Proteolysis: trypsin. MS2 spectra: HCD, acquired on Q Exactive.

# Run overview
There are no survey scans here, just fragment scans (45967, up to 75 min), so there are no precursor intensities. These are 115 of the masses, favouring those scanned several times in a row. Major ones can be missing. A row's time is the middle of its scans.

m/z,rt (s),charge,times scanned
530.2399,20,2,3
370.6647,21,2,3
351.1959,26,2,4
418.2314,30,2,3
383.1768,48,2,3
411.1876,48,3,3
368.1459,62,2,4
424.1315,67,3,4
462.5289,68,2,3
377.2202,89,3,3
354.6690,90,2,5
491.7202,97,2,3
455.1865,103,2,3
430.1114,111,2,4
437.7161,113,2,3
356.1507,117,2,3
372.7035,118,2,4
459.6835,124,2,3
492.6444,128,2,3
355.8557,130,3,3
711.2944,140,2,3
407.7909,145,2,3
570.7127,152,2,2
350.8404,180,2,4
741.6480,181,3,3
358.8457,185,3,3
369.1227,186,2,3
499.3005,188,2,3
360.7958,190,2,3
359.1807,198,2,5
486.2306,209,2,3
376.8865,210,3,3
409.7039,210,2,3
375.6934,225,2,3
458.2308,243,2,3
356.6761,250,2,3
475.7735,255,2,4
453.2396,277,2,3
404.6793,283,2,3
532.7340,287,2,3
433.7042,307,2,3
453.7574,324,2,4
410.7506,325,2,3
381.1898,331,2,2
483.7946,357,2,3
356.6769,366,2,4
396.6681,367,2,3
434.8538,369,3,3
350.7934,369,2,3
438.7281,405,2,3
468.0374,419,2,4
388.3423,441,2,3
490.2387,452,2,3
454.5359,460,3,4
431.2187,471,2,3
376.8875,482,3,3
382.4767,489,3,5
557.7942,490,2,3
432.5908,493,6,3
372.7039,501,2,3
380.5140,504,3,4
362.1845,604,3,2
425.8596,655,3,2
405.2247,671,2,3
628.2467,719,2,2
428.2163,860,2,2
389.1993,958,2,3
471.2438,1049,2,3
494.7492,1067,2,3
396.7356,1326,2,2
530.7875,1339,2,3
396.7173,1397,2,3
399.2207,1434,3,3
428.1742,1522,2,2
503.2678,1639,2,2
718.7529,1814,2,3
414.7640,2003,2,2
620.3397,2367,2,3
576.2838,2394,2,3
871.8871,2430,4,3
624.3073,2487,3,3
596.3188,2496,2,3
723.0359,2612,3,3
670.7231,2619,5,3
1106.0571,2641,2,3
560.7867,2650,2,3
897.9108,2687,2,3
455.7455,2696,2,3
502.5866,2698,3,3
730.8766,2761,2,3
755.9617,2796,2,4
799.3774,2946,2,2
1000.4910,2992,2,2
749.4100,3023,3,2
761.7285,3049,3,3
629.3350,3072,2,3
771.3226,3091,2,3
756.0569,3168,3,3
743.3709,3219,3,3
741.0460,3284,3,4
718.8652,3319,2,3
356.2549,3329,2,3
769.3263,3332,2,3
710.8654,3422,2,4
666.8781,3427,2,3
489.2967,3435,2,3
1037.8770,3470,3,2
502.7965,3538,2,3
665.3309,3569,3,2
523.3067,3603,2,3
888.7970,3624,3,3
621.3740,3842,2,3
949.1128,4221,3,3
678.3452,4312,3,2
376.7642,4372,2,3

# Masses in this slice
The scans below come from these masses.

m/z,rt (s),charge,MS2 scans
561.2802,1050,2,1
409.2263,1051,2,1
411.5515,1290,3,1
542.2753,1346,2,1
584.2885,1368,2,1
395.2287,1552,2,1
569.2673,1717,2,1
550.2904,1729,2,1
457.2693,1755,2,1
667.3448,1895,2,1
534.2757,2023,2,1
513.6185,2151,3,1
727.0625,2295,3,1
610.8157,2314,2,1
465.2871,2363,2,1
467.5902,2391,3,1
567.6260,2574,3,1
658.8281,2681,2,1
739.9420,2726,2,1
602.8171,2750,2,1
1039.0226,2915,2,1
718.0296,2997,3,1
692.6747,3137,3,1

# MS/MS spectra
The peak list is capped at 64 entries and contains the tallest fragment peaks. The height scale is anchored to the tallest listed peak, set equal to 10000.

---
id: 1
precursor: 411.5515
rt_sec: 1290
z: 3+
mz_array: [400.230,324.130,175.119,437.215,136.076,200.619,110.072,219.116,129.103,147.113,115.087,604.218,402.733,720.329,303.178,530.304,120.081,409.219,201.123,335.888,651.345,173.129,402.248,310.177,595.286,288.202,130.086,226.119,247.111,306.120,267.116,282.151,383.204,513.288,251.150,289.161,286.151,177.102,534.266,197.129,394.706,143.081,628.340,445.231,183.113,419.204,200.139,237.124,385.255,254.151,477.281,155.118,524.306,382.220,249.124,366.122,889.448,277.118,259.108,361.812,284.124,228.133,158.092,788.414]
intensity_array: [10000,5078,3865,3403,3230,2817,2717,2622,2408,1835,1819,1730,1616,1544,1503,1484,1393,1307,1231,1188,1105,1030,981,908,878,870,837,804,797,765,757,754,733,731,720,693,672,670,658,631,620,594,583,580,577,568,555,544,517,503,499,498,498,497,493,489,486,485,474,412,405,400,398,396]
Peak labels:
y1	175.119
y2	303.178
y3	400.230
y3(2+)	200.619
y5	628.340
b3	324.130
b4	437.215
b5	534.266
b7	720.329
y1-NH3	158.092
y2-NH3	286.151
y3-H2O	382.220
y3-NH3	383.204
b3-H2O	306.120
b4-H2O	419.204
a4	409.219
internal-PQ	226.119
internal-HL	251.150
internal-PAD	284.124
Imm-H	110.072
Leading candidate: ADHLPADLPQR (secure, 99%)

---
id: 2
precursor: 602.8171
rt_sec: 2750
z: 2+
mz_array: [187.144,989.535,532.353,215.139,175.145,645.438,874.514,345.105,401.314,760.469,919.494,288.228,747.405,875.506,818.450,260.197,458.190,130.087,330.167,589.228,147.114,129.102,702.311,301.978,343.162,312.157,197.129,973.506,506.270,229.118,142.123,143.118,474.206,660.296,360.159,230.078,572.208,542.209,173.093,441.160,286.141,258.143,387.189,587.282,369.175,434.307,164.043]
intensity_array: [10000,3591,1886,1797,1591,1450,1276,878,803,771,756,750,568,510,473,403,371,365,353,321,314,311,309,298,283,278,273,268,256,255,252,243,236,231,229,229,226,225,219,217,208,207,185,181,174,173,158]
Peak labels:
y1	147.114
y2	260.197
y4	506.270
y6	747.405
y7	818.450
y8	919.494
b3	286.141
b4	387.189
y1-H2O	129.102
y1-NH3	130.087
b4-H2O	369.175
a3	258.143
Leading candidate: DGITALQMDIK (probable, 90%)

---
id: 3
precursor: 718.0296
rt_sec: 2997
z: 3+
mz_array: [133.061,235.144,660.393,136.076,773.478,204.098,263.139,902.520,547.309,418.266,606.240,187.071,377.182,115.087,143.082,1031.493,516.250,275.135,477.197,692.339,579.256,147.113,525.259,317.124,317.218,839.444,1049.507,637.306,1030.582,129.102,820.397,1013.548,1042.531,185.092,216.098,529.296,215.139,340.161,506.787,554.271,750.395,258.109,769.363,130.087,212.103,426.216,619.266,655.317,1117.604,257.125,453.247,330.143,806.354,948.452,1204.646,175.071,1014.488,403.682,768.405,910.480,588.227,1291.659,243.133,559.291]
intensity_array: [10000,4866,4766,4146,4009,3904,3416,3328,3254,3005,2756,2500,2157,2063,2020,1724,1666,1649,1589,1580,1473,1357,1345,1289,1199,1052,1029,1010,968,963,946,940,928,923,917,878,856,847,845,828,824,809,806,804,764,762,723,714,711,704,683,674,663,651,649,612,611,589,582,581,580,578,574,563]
Peak labels:
y1	147.113
y3	317.218
y4	418.266
y5	547.309
y6	660.393
y7	773.478
y8	902.520
y9	1030.582
y10	1117.604
y11	1204.646
b2	143.082
y1-H2O	129.102
y1-NH3	130.087
y5-H2O	529.296
y9-NH3	1013.548
y9-H2O(2+)	506.787
y17-NH3(2+)	948.452
a2	115.087
internal-PSYE	477.197
internal-PSYEE	606.240
Imm-Y	136.076
Leading candidate: AAPSYEELSSSQELLETGIK (secure, 99%)

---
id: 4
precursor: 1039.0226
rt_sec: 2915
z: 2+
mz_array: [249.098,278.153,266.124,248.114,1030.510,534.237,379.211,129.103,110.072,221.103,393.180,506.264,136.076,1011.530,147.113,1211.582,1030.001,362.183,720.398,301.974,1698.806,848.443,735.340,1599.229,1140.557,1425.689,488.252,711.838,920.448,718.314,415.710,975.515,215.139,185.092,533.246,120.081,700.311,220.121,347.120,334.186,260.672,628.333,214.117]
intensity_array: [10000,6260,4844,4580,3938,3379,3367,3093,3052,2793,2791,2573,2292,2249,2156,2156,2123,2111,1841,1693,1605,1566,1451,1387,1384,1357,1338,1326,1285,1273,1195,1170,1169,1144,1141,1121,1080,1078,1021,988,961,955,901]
Peak labels:
y1	147.113
y2	278.153
y3	393.180
y4	506.264
y6	720.398
y7	848.443
y8	1011.530
y9	1140.557
y10	1211.582
y15	1698.806
b2	266.124
b3	379.211
y1-H2O	129.103
y4-H2O	488.252
b2-H2O	248.114
b2-NH3	249.098
b3-NH3	362.183
b5-H2O	533.246
b5-NH3	534.237
b7-H2O	735.340
b9-NH3	920.448
prec-H2O(2+)	1030.001
prec-NH3(2+)	1030.510
internal-TL	215.139
Imm-H	110.072
Imm-Y	136.076
Leading candidate: QHIGDTTLAEYQTIIDMK (secure, 99%)

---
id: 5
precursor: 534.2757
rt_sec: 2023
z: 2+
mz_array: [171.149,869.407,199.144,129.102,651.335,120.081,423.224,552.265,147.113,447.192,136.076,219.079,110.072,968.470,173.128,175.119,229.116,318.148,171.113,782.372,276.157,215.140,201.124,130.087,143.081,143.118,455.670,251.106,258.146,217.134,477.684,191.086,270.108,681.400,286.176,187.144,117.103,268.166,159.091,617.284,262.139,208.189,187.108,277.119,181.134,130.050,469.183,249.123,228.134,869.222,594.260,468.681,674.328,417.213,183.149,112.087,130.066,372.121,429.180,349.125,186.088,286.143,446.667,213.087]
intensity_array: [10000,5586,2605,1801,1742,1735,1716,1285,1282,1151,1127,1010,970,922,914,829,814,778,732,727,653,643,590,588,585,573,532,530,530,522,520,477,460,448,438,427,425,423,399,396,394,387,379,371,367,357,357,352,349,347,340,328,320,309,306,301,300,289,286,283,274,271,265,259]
Peak labels:
y1	147.113
y2	276.157
y3	423.224
y4	552.265
y5	651.335
y6	782.372
y7	869.407
y8	968.470
b2	199.144
b3	286.176
b4	417.213
y1-H2O	129.102
y1-NH3	130.087
y2-H2O	258.146
b2-H2O	181.134
b3-H2O	268.166
a2	171.149
internal-VS	187.108
internal-SM-CO	191.086
internal-VE-CO	201.124
internal-SM	219.079
internal-VE	229.116
internal-EF-CO	249.123
internal-EF	277.119
internal-VSM	318.148
internal-SMVE	447.192
Imm-F	120.081
Leading candidate: VVSMVEFEK (secure, 99%)

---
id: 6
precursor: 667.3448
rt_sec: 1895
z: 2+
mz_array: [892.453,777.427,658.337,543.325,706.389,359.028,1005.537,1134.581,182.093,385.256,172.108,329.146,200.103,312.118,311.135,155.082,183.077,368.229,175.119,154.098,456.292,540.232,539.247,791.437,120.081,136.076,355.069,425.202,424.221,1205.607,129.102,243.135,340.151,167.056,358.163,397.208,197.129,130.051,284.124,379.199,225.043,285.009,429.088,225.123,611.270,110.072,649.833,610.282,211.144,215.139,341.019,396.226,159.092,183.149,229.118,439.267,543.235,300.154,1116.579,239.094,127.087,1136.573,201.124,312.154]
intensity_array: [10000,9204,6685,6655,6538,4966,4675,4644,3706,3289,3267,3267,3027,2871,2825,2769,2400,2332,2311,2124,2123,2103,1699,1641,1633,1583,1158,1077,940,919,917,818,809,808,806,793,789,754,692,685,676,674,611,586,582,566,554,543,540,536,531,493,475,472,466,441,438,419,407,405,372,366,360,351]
Peak labels:
y1	175.119
y3	385.256
y4	456.292
y5	543.325
y6	706.389
y7	777.427
y8	892.453
y9	1005.537
y10	1134.581
y11	1205.607
b2	200.103
b3	329.146
y3-NH3	368.229
y4-NH3	439.267
y10-H2O	1116.579
b2-H2O	182.093
b2-NH3	183.077
b3-H2O	311.135
b3-NH3	312.118
b4-H2O	424.221
b4-NH3	425.202
b5-H2O	539.247
b5-NH3	540.232
b6-H2O	610.282
b6-NH3	611.270
a2	172.108
prec-H2O(2+)	658.337
internal-PI-CO	183.149
internal-LD-CO	201.124
internal-PI	211.144
internal-EL-CO	215.139
internal-EL-H2O	225.123
internal-LD	229.118
internal-EL	243.135
internal-LDA	300.154
internal-ELD-H2O	340.151
internal-ELD	358.163
Imm-Y	136.076
Leading candidate: QAELDAYSAPIR (secure, 99%)

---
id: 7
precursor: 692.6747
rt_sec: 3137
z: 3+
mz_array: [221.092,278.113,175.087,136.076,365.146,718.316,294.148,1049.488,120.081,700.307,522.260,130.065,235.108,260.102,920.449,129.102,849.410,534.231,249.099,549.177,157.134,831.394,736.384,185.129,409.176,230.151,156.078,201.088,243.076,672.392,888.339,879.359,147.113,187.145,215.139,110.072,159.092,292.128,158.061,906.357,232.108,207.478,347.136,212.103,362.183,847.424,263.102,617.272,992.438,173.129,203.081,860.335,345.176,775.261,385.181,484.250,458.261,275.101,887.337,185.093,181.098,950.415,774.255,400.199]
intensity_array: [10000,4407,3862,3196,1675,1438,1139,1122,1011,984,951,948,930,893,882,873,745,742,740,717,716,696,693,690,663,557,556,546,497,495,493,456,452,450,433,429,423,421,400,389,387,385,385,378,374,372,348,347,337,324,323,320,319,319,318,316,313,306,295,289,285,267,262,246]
Peak labels:
y1	147.113
y2	294.148
y3	409.176
y4	522.260
b2	249.099
b3	362.183
b5	534.231
b8	849.410
b9	920.449
b10	1049.488
y1-H2O	129.102
y2-CH4SO	230.151
y3-CH4SO	345.176
y4-CH4SO	458.261
y6-CH4SO	672.392
y7-NH3	847.424
b6-H2O	617.272
b7-H2O	718.316
b8-H2O	831.394
Imm-H	110.072
Imm-Y	136.076
Leading candidate: (pyro)-QHIGDTTLAEYQTIIDM(ox)K (secure, 99%)

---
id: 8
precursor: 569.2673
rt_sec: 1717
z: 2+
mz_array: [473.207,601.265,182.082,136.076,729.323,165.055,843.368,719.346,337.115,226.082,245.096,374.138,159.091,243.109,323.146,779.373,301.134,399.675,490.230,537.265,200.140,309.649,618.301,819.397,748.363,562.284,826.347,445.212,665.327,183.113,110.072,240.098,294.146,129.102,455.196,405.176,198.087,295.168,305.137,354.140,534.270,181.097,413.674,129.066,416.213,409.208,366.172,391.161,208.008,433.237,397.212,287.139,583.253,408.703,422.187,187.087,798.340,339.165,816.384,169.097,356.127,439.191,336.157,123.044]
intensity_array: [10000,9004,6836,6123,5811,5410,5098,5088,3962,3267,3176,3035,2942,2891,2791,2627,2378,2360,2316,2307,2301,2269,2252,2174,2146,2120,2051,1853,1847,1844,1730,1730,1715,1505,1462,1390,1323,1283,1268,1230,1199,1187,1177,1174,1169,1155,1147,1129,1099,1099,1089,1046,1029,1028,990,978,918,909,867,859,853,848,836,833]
Peak labels:
y1	182.082
y2	295.168
y3	409.208
y4	537.265
y5	665.327
b2	245.096
b3	374.138
b4	473.207
b5	601.265
b6	729.323
b7	843.368
b2-CH4SO	181.097
b3-H2O	356.127
b4-H2O	455.196
b5-H2O	583.253
b7-CH4SO	779.373
b7-NH3	826.347
a4	445.212
internal-QN	243.109
Imm-Y	136.076
Leading candidate: M(ox)PEVQQNIY (secure, 99%)

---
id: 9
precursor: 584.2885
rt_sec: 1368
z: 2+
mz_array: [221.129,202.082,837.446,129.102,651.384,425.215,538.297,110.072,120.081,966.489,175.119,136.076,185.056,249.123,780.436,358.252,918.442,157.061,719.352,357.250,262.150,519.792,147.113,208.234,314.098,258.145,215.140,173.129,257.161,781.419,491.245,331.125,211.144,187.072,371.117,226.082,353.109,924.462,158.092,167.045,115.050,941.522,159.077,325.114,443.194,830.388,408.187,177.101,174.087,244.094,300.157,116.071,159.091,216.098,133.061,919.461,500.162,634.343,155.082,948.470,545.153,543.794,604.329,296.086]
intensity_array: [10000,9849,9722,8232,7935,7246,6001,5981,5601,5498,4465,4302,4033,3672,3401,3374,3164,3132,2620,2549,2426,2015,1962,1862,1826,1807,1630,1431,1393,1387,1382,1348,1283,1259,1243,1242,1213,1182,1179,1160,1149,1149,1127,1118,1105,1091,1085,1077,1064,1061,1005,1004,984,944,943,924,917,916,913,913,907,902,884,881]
Peak labels:
y1	175.119
y2	262.150
y3	425.215
y4	538.297
y5	651.384
y7	837.446
y8	966.489
b2	202.082
b3	331.125
y1-NH3	158.092
y3-NH3	408.187
y8-H2O	948.470
b2-NH3	185.056
b3-NH3	314.098
b4-NH3	371.117
b5-NH3	500.162
a2	174.087
internal-EG-CO	159.077
internal-EG	187.072
internal-NE-CO	216.098
internal-NE-H2O	226.082
internal-NE	244.094
internal-GEL	300.157
Imm-Y	136.076
Leading candidate: SNEGELIYSR (secure, 99%)

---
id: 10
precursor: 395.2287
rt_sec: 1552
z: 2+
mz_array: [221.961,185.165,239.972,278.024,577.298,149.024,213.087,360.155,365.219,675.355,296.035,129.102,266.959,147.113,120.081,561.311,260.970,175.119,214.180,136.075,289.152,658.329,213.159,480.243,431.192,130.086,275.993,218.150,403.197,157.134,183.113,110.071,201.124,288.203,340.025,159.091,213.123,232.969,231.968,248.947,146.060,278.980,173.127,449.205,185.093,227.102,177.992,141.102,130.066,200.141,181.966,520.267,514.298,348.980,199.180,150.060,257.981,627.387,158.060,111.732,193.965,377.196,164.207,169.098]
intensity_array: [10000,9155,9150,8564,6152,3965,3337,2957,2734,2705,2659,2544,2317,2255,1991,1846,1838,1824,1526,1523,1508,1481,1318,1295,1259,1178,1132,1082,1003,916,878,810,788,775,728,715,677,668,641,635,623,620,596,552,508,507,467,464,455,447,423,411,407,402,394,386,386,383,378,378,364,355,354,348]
Peak labels:
y1	147.113
y2	218.150
y3	365.219
y4	480.243
y5	577.298
y5(2+)	289.152
b2	213.159
y1-H2O	129.102
y1-NH3	130.086
y2-H2O	200.141
y2-NH3	201.124
a2	185.165
internal-PDF	360.155
internal-PDFA	431.192
Imm-F	120.081
Leading candidate: IVPDFAK (secure, 98%)

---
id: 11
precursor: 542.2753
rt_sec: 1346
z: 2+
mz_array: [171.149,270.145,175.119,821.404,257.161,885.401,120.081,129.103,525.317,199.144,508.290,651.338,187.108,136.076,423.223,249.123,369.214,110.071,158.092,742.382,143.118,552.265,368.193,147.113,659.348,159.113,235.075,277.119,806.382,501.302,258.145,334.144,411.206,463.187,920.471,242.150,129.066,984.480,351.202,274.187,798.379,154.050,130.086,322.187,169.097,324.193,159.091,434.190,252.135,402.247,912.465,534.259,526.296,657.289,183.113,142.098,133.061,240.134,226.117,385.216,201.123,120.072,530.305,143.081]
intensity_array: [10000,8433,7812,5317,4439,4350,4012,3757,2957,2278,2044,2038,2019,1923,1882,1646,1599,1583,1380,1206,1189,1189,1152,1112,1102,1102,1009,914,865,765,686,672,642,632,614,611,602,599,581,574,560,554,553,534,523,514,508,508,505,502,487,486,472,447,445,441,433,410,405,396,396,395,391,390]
Relative to scan 5, the neutral mass is about 16.00 Da heavier. The peaks in common include that scan's b2, y1, y3, y4 and y5. Shifted by that mass: that scan's y6 to 798.379, y7 to 885.401, y8 to 984.480.
Peak labels:
y1	147.113
y3	423.223
y4	552.265
y5	651.338
y6	798.379
y7	885.401
y8	984.480
b2	199.144
y1-H2O	129.103
y1-NH3	130.086
y2-H2O	258.145
y4-H2O	534.259
y7-CH4SO	821.404
y8-CH4SO	920.471
b4-CH4SO	369.214
a2	171.149
internal-VSM(ox)	334.144
internal-SM(ox)VE	463.187
Imm-F	120.081
Leading candidate: VVSM(ox)VEFEK (secure, 99%)

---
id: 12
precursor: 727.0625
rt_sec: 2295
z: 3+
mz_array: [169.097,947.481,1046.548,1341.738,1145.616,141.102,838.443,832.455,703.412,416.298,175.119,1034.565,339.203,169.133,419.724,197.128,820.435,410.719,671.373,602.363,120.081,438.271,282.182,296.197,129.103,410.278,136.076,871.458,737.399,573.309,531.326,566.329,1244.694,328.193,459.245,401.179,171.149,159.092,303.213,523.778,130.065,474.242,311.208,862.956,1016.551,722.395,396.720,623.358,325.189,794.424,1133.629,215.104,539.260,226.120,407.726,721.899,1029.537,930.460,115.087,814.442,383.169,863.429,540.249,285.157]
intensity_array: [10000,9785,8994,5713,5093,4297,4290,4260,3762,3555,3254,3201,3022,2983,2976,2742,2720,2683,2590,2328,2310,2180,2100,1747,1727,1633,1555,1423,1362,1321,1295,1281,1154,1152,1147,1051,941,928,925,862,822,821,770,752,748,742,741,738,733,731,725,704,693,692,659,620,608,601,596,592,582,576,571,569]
Peak labels:
y1	175.119
y2	303.213
y3	416.298
y4	531.326
y5	602.363
y6	703.412
y7	832.455
y8	947.481
y8(2+)	474.242
y9	1046.548
y9(2+)	523.778
y10	1145.616
y10(2+)	573.309
y11	1244.694
y12	1341.738
y12(2+)	671.373
y13(2+)	721.899
y17(2+)	871.458
b2	169.097
b3	282.182
b4	339.203
b5	438.271
b7	566.329
b8	623.358
b9	737.399
b10	838.443
b12	1034.565
b13	1133.629
y7-H2O	814.442
y7-H2O(2+)	407.726
y8-NH3	930.460
b10-H2O	820.435
b12-H2O	1016.551
a2	141.102
a4	311.208
a5	410.278
internal-PV-CO	169.133
internal-PV	197.128
internal-VD	215.104
internal-GVGA	285.157
internal-PVV	296.197
y13(2+)+i	722.395
Leading candidate: PAIGVGAGNTPVVVDETADIKR (secure, 99%)

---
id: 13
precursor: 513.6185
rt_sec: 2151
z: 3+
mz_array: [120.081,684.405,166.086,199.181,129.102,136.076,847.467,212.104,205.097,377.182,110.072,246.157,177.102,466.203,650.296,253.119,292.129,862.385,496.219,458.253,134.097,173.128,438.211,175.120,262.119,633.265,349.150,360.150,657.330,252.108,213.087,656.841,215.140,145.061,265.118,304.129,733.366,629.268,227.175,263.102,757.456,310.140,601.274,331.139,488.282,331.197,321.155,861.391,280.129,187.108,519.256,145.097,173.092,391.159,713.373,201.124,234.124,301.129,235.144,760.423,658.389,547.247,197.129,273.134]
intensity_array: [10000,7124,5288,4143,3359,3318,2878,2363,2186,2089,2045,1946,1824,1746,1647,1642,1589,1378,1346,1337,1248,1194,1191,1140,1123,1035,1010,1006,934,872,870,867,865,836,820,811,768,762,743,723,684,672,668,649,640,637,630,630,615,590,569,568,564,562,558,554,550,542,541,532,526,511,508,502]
Peak labels:
y1	175.120
y2	246.157
y4	488.282
y6	684.405
y7	847.467
y11(2+)	656.841
y12(2+)	713.373
b2	227.175
a2	199.181
internal-DVNH	466.203
Imm-H	110.072
Imm-Y	136.076
Leading candidate: IIDVNHYPVIEAR (secure, 99%)

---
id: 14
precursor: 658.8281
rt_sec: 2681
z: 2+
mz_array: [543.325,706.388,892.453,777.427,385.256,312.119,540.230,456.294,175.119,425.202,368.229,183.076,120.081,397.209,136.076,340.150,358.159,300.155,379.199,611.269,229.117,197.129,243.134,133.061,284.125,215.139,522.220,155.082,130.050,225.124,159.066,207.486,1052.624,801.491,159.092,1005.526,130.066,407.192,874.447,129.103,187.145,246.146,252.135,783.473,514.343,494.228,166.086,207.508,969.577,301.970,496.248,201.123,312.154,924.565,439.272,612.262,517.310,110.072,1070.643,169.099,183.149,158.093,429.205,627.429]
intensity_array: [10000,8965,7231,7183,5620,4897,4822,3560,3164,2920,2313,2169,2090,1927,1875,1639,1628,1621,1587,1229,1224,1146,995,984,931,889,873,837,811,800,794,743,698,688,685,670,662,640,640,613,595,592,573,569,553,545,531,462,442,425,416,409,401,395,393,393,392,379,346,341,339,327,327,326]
Compared with scan 6, this peptide measures about 17.03 Da lighter. Recurring here: scan 6's y1, y3, y4, y5, y6, y7, y8 and y9. Shifted by that mass: that scan's b2 to 183.076, b3 to 312.119.
Peak labels:
y1	175.119
y3	385.256
y4	456.294
y5	543.325
y6	706.388
y7	777.427
y8	892.453
y9	1005.526
b2	183.076
b3	312.119
b4	425.202
b5	540.230
b6	611.269
y1-NH3	158.093
y3-NH3	368.229
y8-H2O	874.447
b4-H2O	407.192
b5-H2O	522.220
a2	155.082
a3	284.125
a4	397.209
internal-AP	169.099
internal-LD-CO	201.123
internal-EL-CO	215.139
internal-EL-H2O	225.124
internal-LD	229.117
internal-EL	243.134
internal-LDA	300.155
internal-ELD-H2O	340.150
internal-ELD	358.159
Imm-Y	136.076
Leading candidate: (pyro)-QAELDAYSAPIR (secure, 99%)

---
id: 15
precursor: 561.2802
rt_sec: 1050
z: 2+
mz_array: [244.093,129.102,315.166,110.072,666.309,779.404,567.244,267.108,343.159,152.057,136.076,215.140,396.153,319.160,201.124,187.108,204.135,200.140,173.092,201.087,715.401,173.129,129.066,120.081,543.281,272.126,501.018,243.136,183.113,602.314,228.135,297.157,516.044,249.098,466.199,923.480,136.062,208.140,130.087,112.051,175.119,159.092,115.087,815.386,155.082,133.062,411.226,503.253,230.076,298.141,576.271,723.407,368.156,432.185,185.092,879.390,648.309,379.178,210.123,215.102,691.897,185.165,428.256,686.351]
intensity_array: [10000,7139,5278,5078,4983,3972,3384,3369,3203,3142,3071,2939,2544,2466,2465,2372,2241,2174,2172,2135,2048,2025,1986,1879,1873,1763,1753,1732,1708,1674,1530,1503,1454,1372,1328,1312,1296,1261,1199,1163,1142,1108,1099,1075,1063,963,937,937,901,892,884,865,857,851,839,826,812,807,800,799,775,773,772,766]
Peak labels:
y2	204.135
y3	319.160
y4	466.199
y5	567.244
y6	666.309
y7	779.404
b2	129.066
b3	244.093
b4	343.159
y1-H2O	129.102
y1-NH3	130.087
y2-NH3	187.108
y6-CH4SO	602.314
y6-H2O	648.309
y7-CH4SO	715.401
a4	315.166
internal-GDV	272.126
Leading candidate: AGDVIVTM(ox)N(deam)GK (secure, 99%)

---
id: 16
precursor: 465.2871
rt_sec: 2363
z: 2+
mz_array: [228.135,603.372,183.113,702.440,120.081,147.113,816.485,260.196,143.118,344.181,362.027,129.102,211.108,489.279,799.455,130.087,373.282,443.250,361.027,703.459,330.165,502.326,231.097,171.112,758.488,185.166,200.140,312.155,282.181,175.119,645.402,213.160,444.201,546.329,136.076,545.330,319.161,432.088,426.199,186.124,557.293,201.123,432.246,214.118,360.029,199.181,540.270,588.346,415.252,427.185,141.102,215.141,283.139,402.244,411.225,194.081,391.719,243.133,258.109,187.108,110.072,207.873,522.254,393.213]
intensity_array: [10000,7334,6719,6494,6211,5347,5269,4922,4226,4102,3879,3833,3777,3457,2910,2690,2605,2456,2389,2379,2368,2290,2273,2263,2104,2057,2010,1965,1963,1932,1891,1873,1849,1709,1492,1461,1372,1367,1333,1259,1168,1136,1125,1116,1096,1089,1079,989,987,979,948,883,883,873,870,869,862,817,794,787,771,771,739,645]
Peak labels:
y1	147.113
y2	260.196
y3	373.282
y4	502.326
b2	200.140
b5	557.293
y1-H2O	129.102
y1-NH3	130.087
b2-NH3	183.113
b4-NH3	411.225
b5-NH3	540.270
Leading candidate: AKLDELLK (favoured, 70%); alternatively KAEDLLIK (outside chance, 15%)

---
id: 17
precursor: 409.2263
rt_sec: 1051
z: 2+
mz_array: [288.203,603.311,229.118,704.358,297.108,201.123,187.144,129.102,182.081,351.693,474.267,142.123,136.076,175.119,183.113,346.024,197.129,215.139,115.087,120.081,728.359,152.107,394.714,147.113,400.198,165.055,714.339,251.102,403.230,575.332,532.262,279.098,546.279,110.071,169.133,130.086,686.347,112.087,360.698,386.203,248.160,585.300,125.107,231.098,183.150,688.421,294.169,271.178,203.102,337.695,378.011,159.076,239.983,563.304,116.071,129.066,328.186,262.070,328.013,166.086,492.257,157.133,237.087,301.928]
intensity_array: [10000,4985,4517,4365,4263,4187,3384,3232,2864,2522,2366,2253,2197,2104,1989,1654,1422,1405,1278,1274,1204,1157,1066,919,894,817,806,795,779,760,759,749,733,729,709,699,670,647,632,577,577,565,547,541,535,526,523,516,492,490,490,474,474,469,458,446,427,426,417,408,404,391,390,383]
Peak labels:
y1	175.119
y2	288.203
y3	403.230
y4	474.267
y5	603.311
y6	704.358
b2	215.139
y2-NH3	271.178
y3-NH3	386.203
y5-H2O	585.300
y6-H2O	686.347
b2-H2O	197.129
a2	187.144
Imm-R-NH3	112.087
Leading candidate: LTEADLR (favoured, 65%); alternatively LTEADIR (outside chance, 30%)

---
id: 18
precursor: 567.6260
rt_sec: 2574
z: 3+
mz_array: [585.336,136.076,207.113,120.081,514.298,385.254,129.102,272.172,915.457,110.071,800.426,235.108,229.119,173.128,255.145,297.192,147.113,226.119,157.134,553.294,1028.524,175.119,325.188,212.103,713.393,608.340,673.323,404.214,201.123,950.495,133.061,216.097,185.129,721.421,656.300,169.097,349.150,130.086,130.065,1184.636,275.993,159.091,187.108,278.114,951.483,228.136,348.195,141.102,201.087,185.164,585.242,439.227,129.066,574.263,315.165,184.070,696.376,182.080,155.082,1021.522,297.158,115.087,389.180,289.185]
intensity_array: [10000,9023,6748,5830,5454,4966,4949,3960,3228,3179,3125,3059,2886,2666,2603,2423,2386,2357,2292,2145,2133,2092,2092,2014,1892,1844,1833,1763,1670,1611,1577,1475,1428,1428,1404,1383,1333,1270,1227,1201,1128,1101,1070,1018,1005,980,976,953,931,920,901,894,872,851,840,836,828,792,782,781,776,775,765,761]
Peak labels:
y1	175.119
y2	272.172
y3	385.254
y4	514.298
y5	585.336
y6	713.393
y7	800.426
y8	915.457
y9	1028.524
y11	1184.636
b2	235.108
b3	349.150
b6	574.263
b7	673.323
y2-NH3	255.145
y6-NH3	696.376
y6-H2O(2+)	348.195
b7-NH3	656.300
a2	207.113
internal-AG	129.066
internal-PA-CO	141.102
internal-PA	169.097
internal-AE	201.087
internal-LD-CO	201.123
internal-NP	212.103
internal-SQ	216.097
internal-PAG	226.119
internal-AGV	228.136
internal-LD	229.119
internal-YN	278.114
internal-PAGV	325.188
internal-PAGVLD	553.294
Imm-Y	136.076
Leading candidate: AYNPAGVLDSQAELPR (uncertain, 50%); alternatively AYNPAGVIDSQAELPR (uncertain, 50%)

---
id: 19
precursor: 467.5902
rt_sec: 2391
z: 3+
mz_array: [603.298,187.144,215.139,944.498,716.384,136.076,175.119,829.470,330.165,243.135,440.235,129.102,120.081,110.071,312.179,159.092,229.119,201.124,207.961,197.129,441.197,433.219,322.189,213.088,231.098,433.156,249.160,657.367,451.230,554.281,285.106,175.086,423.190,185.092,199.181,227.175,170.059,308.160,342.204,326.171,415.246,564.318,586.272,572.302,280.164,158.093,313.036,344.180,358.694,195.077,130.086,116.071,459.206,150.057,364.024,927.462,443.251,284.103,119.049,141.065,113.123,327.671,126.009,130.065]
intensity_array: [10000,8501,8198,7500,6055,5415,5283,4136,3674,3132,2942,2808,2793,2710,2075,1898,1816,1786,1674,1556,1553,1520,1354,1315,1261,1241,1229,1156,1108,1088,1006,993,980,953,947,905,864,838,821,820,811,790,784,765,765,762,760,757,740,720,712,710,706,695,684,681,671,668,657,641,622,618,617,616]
Peak labels:
y1	175.119
y2	312.179
y3	440.235
y4	603.298
y5	716.384
y5(2+)	358.694
y6	829.470
y7	944.498
b2	243.135
b3	344.180
b5	572.302
y1-NH3	158.093
y4-NH3	586.272
y7-NH3	927.462
b3-H2O	326.171
b5-H2O	554.281
a2	215.139
internal-LL-CO	199.181
internal-ID-CO	201.124
internal-ET-H2O	213.088
internal-LL	227.175
internal-ID	229.119
internal-ET	231.098
internal-TID	330.165
internal-IDL	342.204
internal-TIDL	443.251
internal-ETID	459.206
Imm-H	110.071
Imm-Y	136.076
Leading candidate: IETIDLLYQHR (secure, 99%)

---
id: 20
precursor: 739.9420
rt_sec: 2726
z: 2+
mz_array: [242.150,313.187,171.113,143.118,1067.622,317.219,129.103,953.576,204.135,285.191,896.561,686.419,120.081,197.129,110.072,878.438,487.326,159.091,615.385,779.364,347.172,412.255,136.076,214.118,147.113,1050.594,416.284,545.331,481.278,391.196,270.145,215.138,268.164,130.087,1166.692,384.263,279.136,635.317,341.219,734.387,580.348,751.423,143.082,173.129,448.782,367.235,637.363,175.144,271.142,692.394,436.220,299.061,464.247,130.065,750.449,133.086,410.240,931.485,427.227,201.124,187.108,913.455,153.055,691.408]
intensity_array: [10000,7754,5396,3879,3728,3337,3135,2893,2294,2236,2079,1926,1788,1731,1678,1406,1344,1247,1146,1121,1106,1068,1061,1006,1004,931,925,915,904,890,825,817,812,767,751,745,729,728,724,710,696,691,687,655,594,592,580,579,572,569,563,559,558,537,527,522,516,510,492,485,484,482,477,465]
Peak labels:
y1	147.113
y2	204.135
y3	317.219
y4	416.284
y5	487.326
y6	615.385
y7	686.419
y9	896.561
y9(2+)	448.782
y10	953.576
y11	1067.622
y12	1166.692
b2	171.113
b3	242.150
b4	313.187
b5	412.255
y1-H2O	129.103
y1-NH3	130.087
y2-NH3	187.108
y11-NH3	1050.594
a2	143.118
a4	285.191
a5	384.263
internal-AA	143.082
internal-VN	214.118
internal-GPI	268.164
internal-VNG	271.142
internal-VAAV	341.219
internal-PIAQ	410.240
internal-PIAQA	481.278
internal-PIAQAV	580.348
Leading candidate: AVAAVNGPIAQAVLGK (secure, 99%)

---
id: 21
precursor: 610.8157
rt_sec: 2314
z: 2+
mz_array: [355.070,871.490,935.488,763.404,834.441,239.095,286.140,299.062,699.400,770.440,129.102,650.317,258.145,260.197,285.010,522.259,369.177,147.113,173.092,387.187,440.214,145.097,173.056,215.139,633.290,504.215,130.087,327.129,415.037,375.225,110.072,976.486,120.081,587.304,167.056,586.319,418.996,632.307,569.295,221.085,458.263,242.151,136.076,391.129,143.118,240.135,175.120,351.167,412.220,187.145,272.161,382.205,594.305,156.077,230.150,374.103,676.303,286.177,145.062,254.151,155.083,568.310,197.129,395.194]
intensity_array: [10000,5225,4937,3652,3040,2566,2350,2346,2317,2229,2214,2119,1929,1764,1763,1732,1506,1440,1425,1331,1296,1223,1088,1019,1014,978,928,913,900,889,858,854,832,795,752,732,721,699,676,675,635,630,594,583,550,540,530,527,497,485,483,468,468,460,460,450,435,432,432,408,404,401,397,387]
Relative to scan 2, the neutral mass is about 16.00 Da heavier. The peaks in common include scan 2's b3, b4, y1 and y2. Moved by the same mass: scan 2's y4 to 522.259, y6 to 763.404, y7 to 834.441, y8 to 935.488.
Peak labels:
y1	147.113
y2	260.197
y3	375.225
y4	522.259
y5	650.317
y6	763.404
y6(2+)	382.205
y7	834.441
y8	935.488
b2	173.056
b3	286.140
b4	387.187
y1-H2O	129.102
y1-NH3	130.087
y4-CH4SO	458.263
y5-CH4SO	586.319
y5-H2O	632.307
y5-NH3	633.290
y6-CH4SO	699.400
y7-CH4SO	770.440
y8-CH4SO	871.490
b4-H2O	369.177
b5-H2O	440.214
a2	145.062
a3	258.145
internal-GIT-H2O	254.151
internal-GIT	272.161
internal-ITA	286.177
internal-QM(ox)D	391.129
internal-LQM(ox)D	504.215
Leading candidate: DGITALQM(ox)DIK (secure, 99%)

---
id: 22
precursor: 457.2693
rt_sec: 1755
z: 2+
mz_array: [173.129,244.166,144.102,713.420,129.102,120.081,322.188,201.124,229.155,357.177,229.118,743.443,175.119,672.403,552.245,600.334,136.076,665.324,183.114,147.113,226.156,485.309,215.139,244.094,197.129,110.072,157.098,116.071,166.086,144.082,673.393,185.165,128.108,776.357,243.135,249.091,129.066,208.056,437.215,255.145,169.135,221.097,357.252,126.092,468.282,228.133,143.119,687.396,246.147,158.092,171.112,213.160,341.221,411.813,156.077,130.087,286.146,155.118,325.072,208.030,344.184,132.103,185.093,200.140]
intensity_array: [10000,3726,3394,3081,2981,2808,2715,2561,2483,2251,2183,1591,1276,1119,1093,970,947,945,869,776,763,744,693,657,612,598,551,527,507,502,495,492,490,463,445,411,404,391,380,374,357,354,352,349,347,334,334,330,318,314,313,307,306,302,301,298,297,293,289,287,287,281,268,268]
Peak labels:
y1	147.113
y2	244.166
y3	357.252
y4	485.309
y5	600.334
y6	713.420
b2	201.124
y1-H2O	129.102
y1-NH3	130.087
y2-H2O	226.156
y4-NH3	468.282
b2-H2O	183.114
a2	173.129
internal-IDQ	357.177
Leading candidate: TVIDQLPK (probable, 90%)

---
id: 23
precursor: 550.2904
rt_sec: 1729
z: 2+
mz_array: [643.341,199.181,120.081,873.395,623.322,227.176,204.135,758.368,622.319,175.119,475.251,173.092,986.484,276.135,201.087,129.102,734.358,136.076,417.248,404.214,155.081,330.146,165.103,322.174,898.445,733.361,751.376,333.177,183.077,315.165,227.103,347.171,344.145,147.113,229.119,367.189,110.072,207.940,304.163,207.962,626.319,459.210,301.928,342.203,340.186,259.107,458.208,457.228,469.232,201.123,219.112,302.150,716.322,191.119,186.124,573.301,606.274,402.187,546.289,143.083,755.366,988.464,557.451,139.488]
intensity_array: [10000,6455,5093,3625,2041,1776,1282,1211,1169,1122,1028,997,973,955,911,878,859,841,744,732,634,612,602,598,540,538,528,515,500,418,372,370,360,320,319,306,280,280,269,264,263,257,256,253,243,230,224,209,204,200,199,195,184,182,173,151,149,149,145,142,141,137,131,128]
Peak labels:
y1	175.119
y2	304.163
y3	417.248
y4	546.289
y5	643.341
y5(2+)	322.174
y6	758.368
y7	873.395
y8	986.484
b2	227.176
b3	342.203
b4	457.228
y5-NH3	626.319
a2	199.181
internal-LD-CO	201.123
internal-PE	227.103
internal-LD	229.119
internal-PEI	340.186
internal-LDD	344.145
internal-PEIE	469.232
Leading candidate: LLDDPEIER (secure, 99%)

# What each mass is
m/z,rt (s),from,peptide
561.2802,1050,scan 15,AGDVIVTM(ox)N(deam)GK
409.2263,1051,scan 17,LTEADLR (I or L uncertain)
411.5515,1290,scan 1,ADHLPADLPQR
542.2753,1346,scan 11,VVSM(ox)VEFEK
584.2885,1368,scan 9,SNEGELIYSR
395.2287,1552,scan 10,IVPDFAK
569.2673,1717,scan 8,M(ox)PEVQQNIY
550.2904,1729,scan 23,LLDDPEIER
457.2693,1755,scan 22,TVIDQLPK
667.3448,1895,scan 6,QAELDAYSAPIR
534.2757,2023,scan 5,VVSMVEFEK
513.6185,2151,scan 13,IIDVNHYPVIEAR
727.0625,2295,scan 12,PAIGVGAGNTPVVVDETADIKR
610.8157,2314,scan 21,DGITALQM(ox)DIK
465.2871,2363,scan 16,AKLDELLK (uncertain)
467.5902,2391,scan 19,IETIDLLYQHR
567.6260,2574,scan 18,AYNPAGVLDSQAELPR (I or L uncertain)
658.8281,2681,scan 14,(pyro)-QAELDAYSAPIR
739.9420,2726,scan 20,AVAAVNGPIAQAVLGK
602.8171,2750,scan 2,DGITALQMDIK
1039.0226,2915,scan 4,QHIGDTTLAEYQTIIDMK
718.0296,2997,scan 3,AAPSYEELSSSQELLETGIK
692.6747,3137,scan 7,(pyro)-QHIGDTTLAEYQTIIDM(ox)K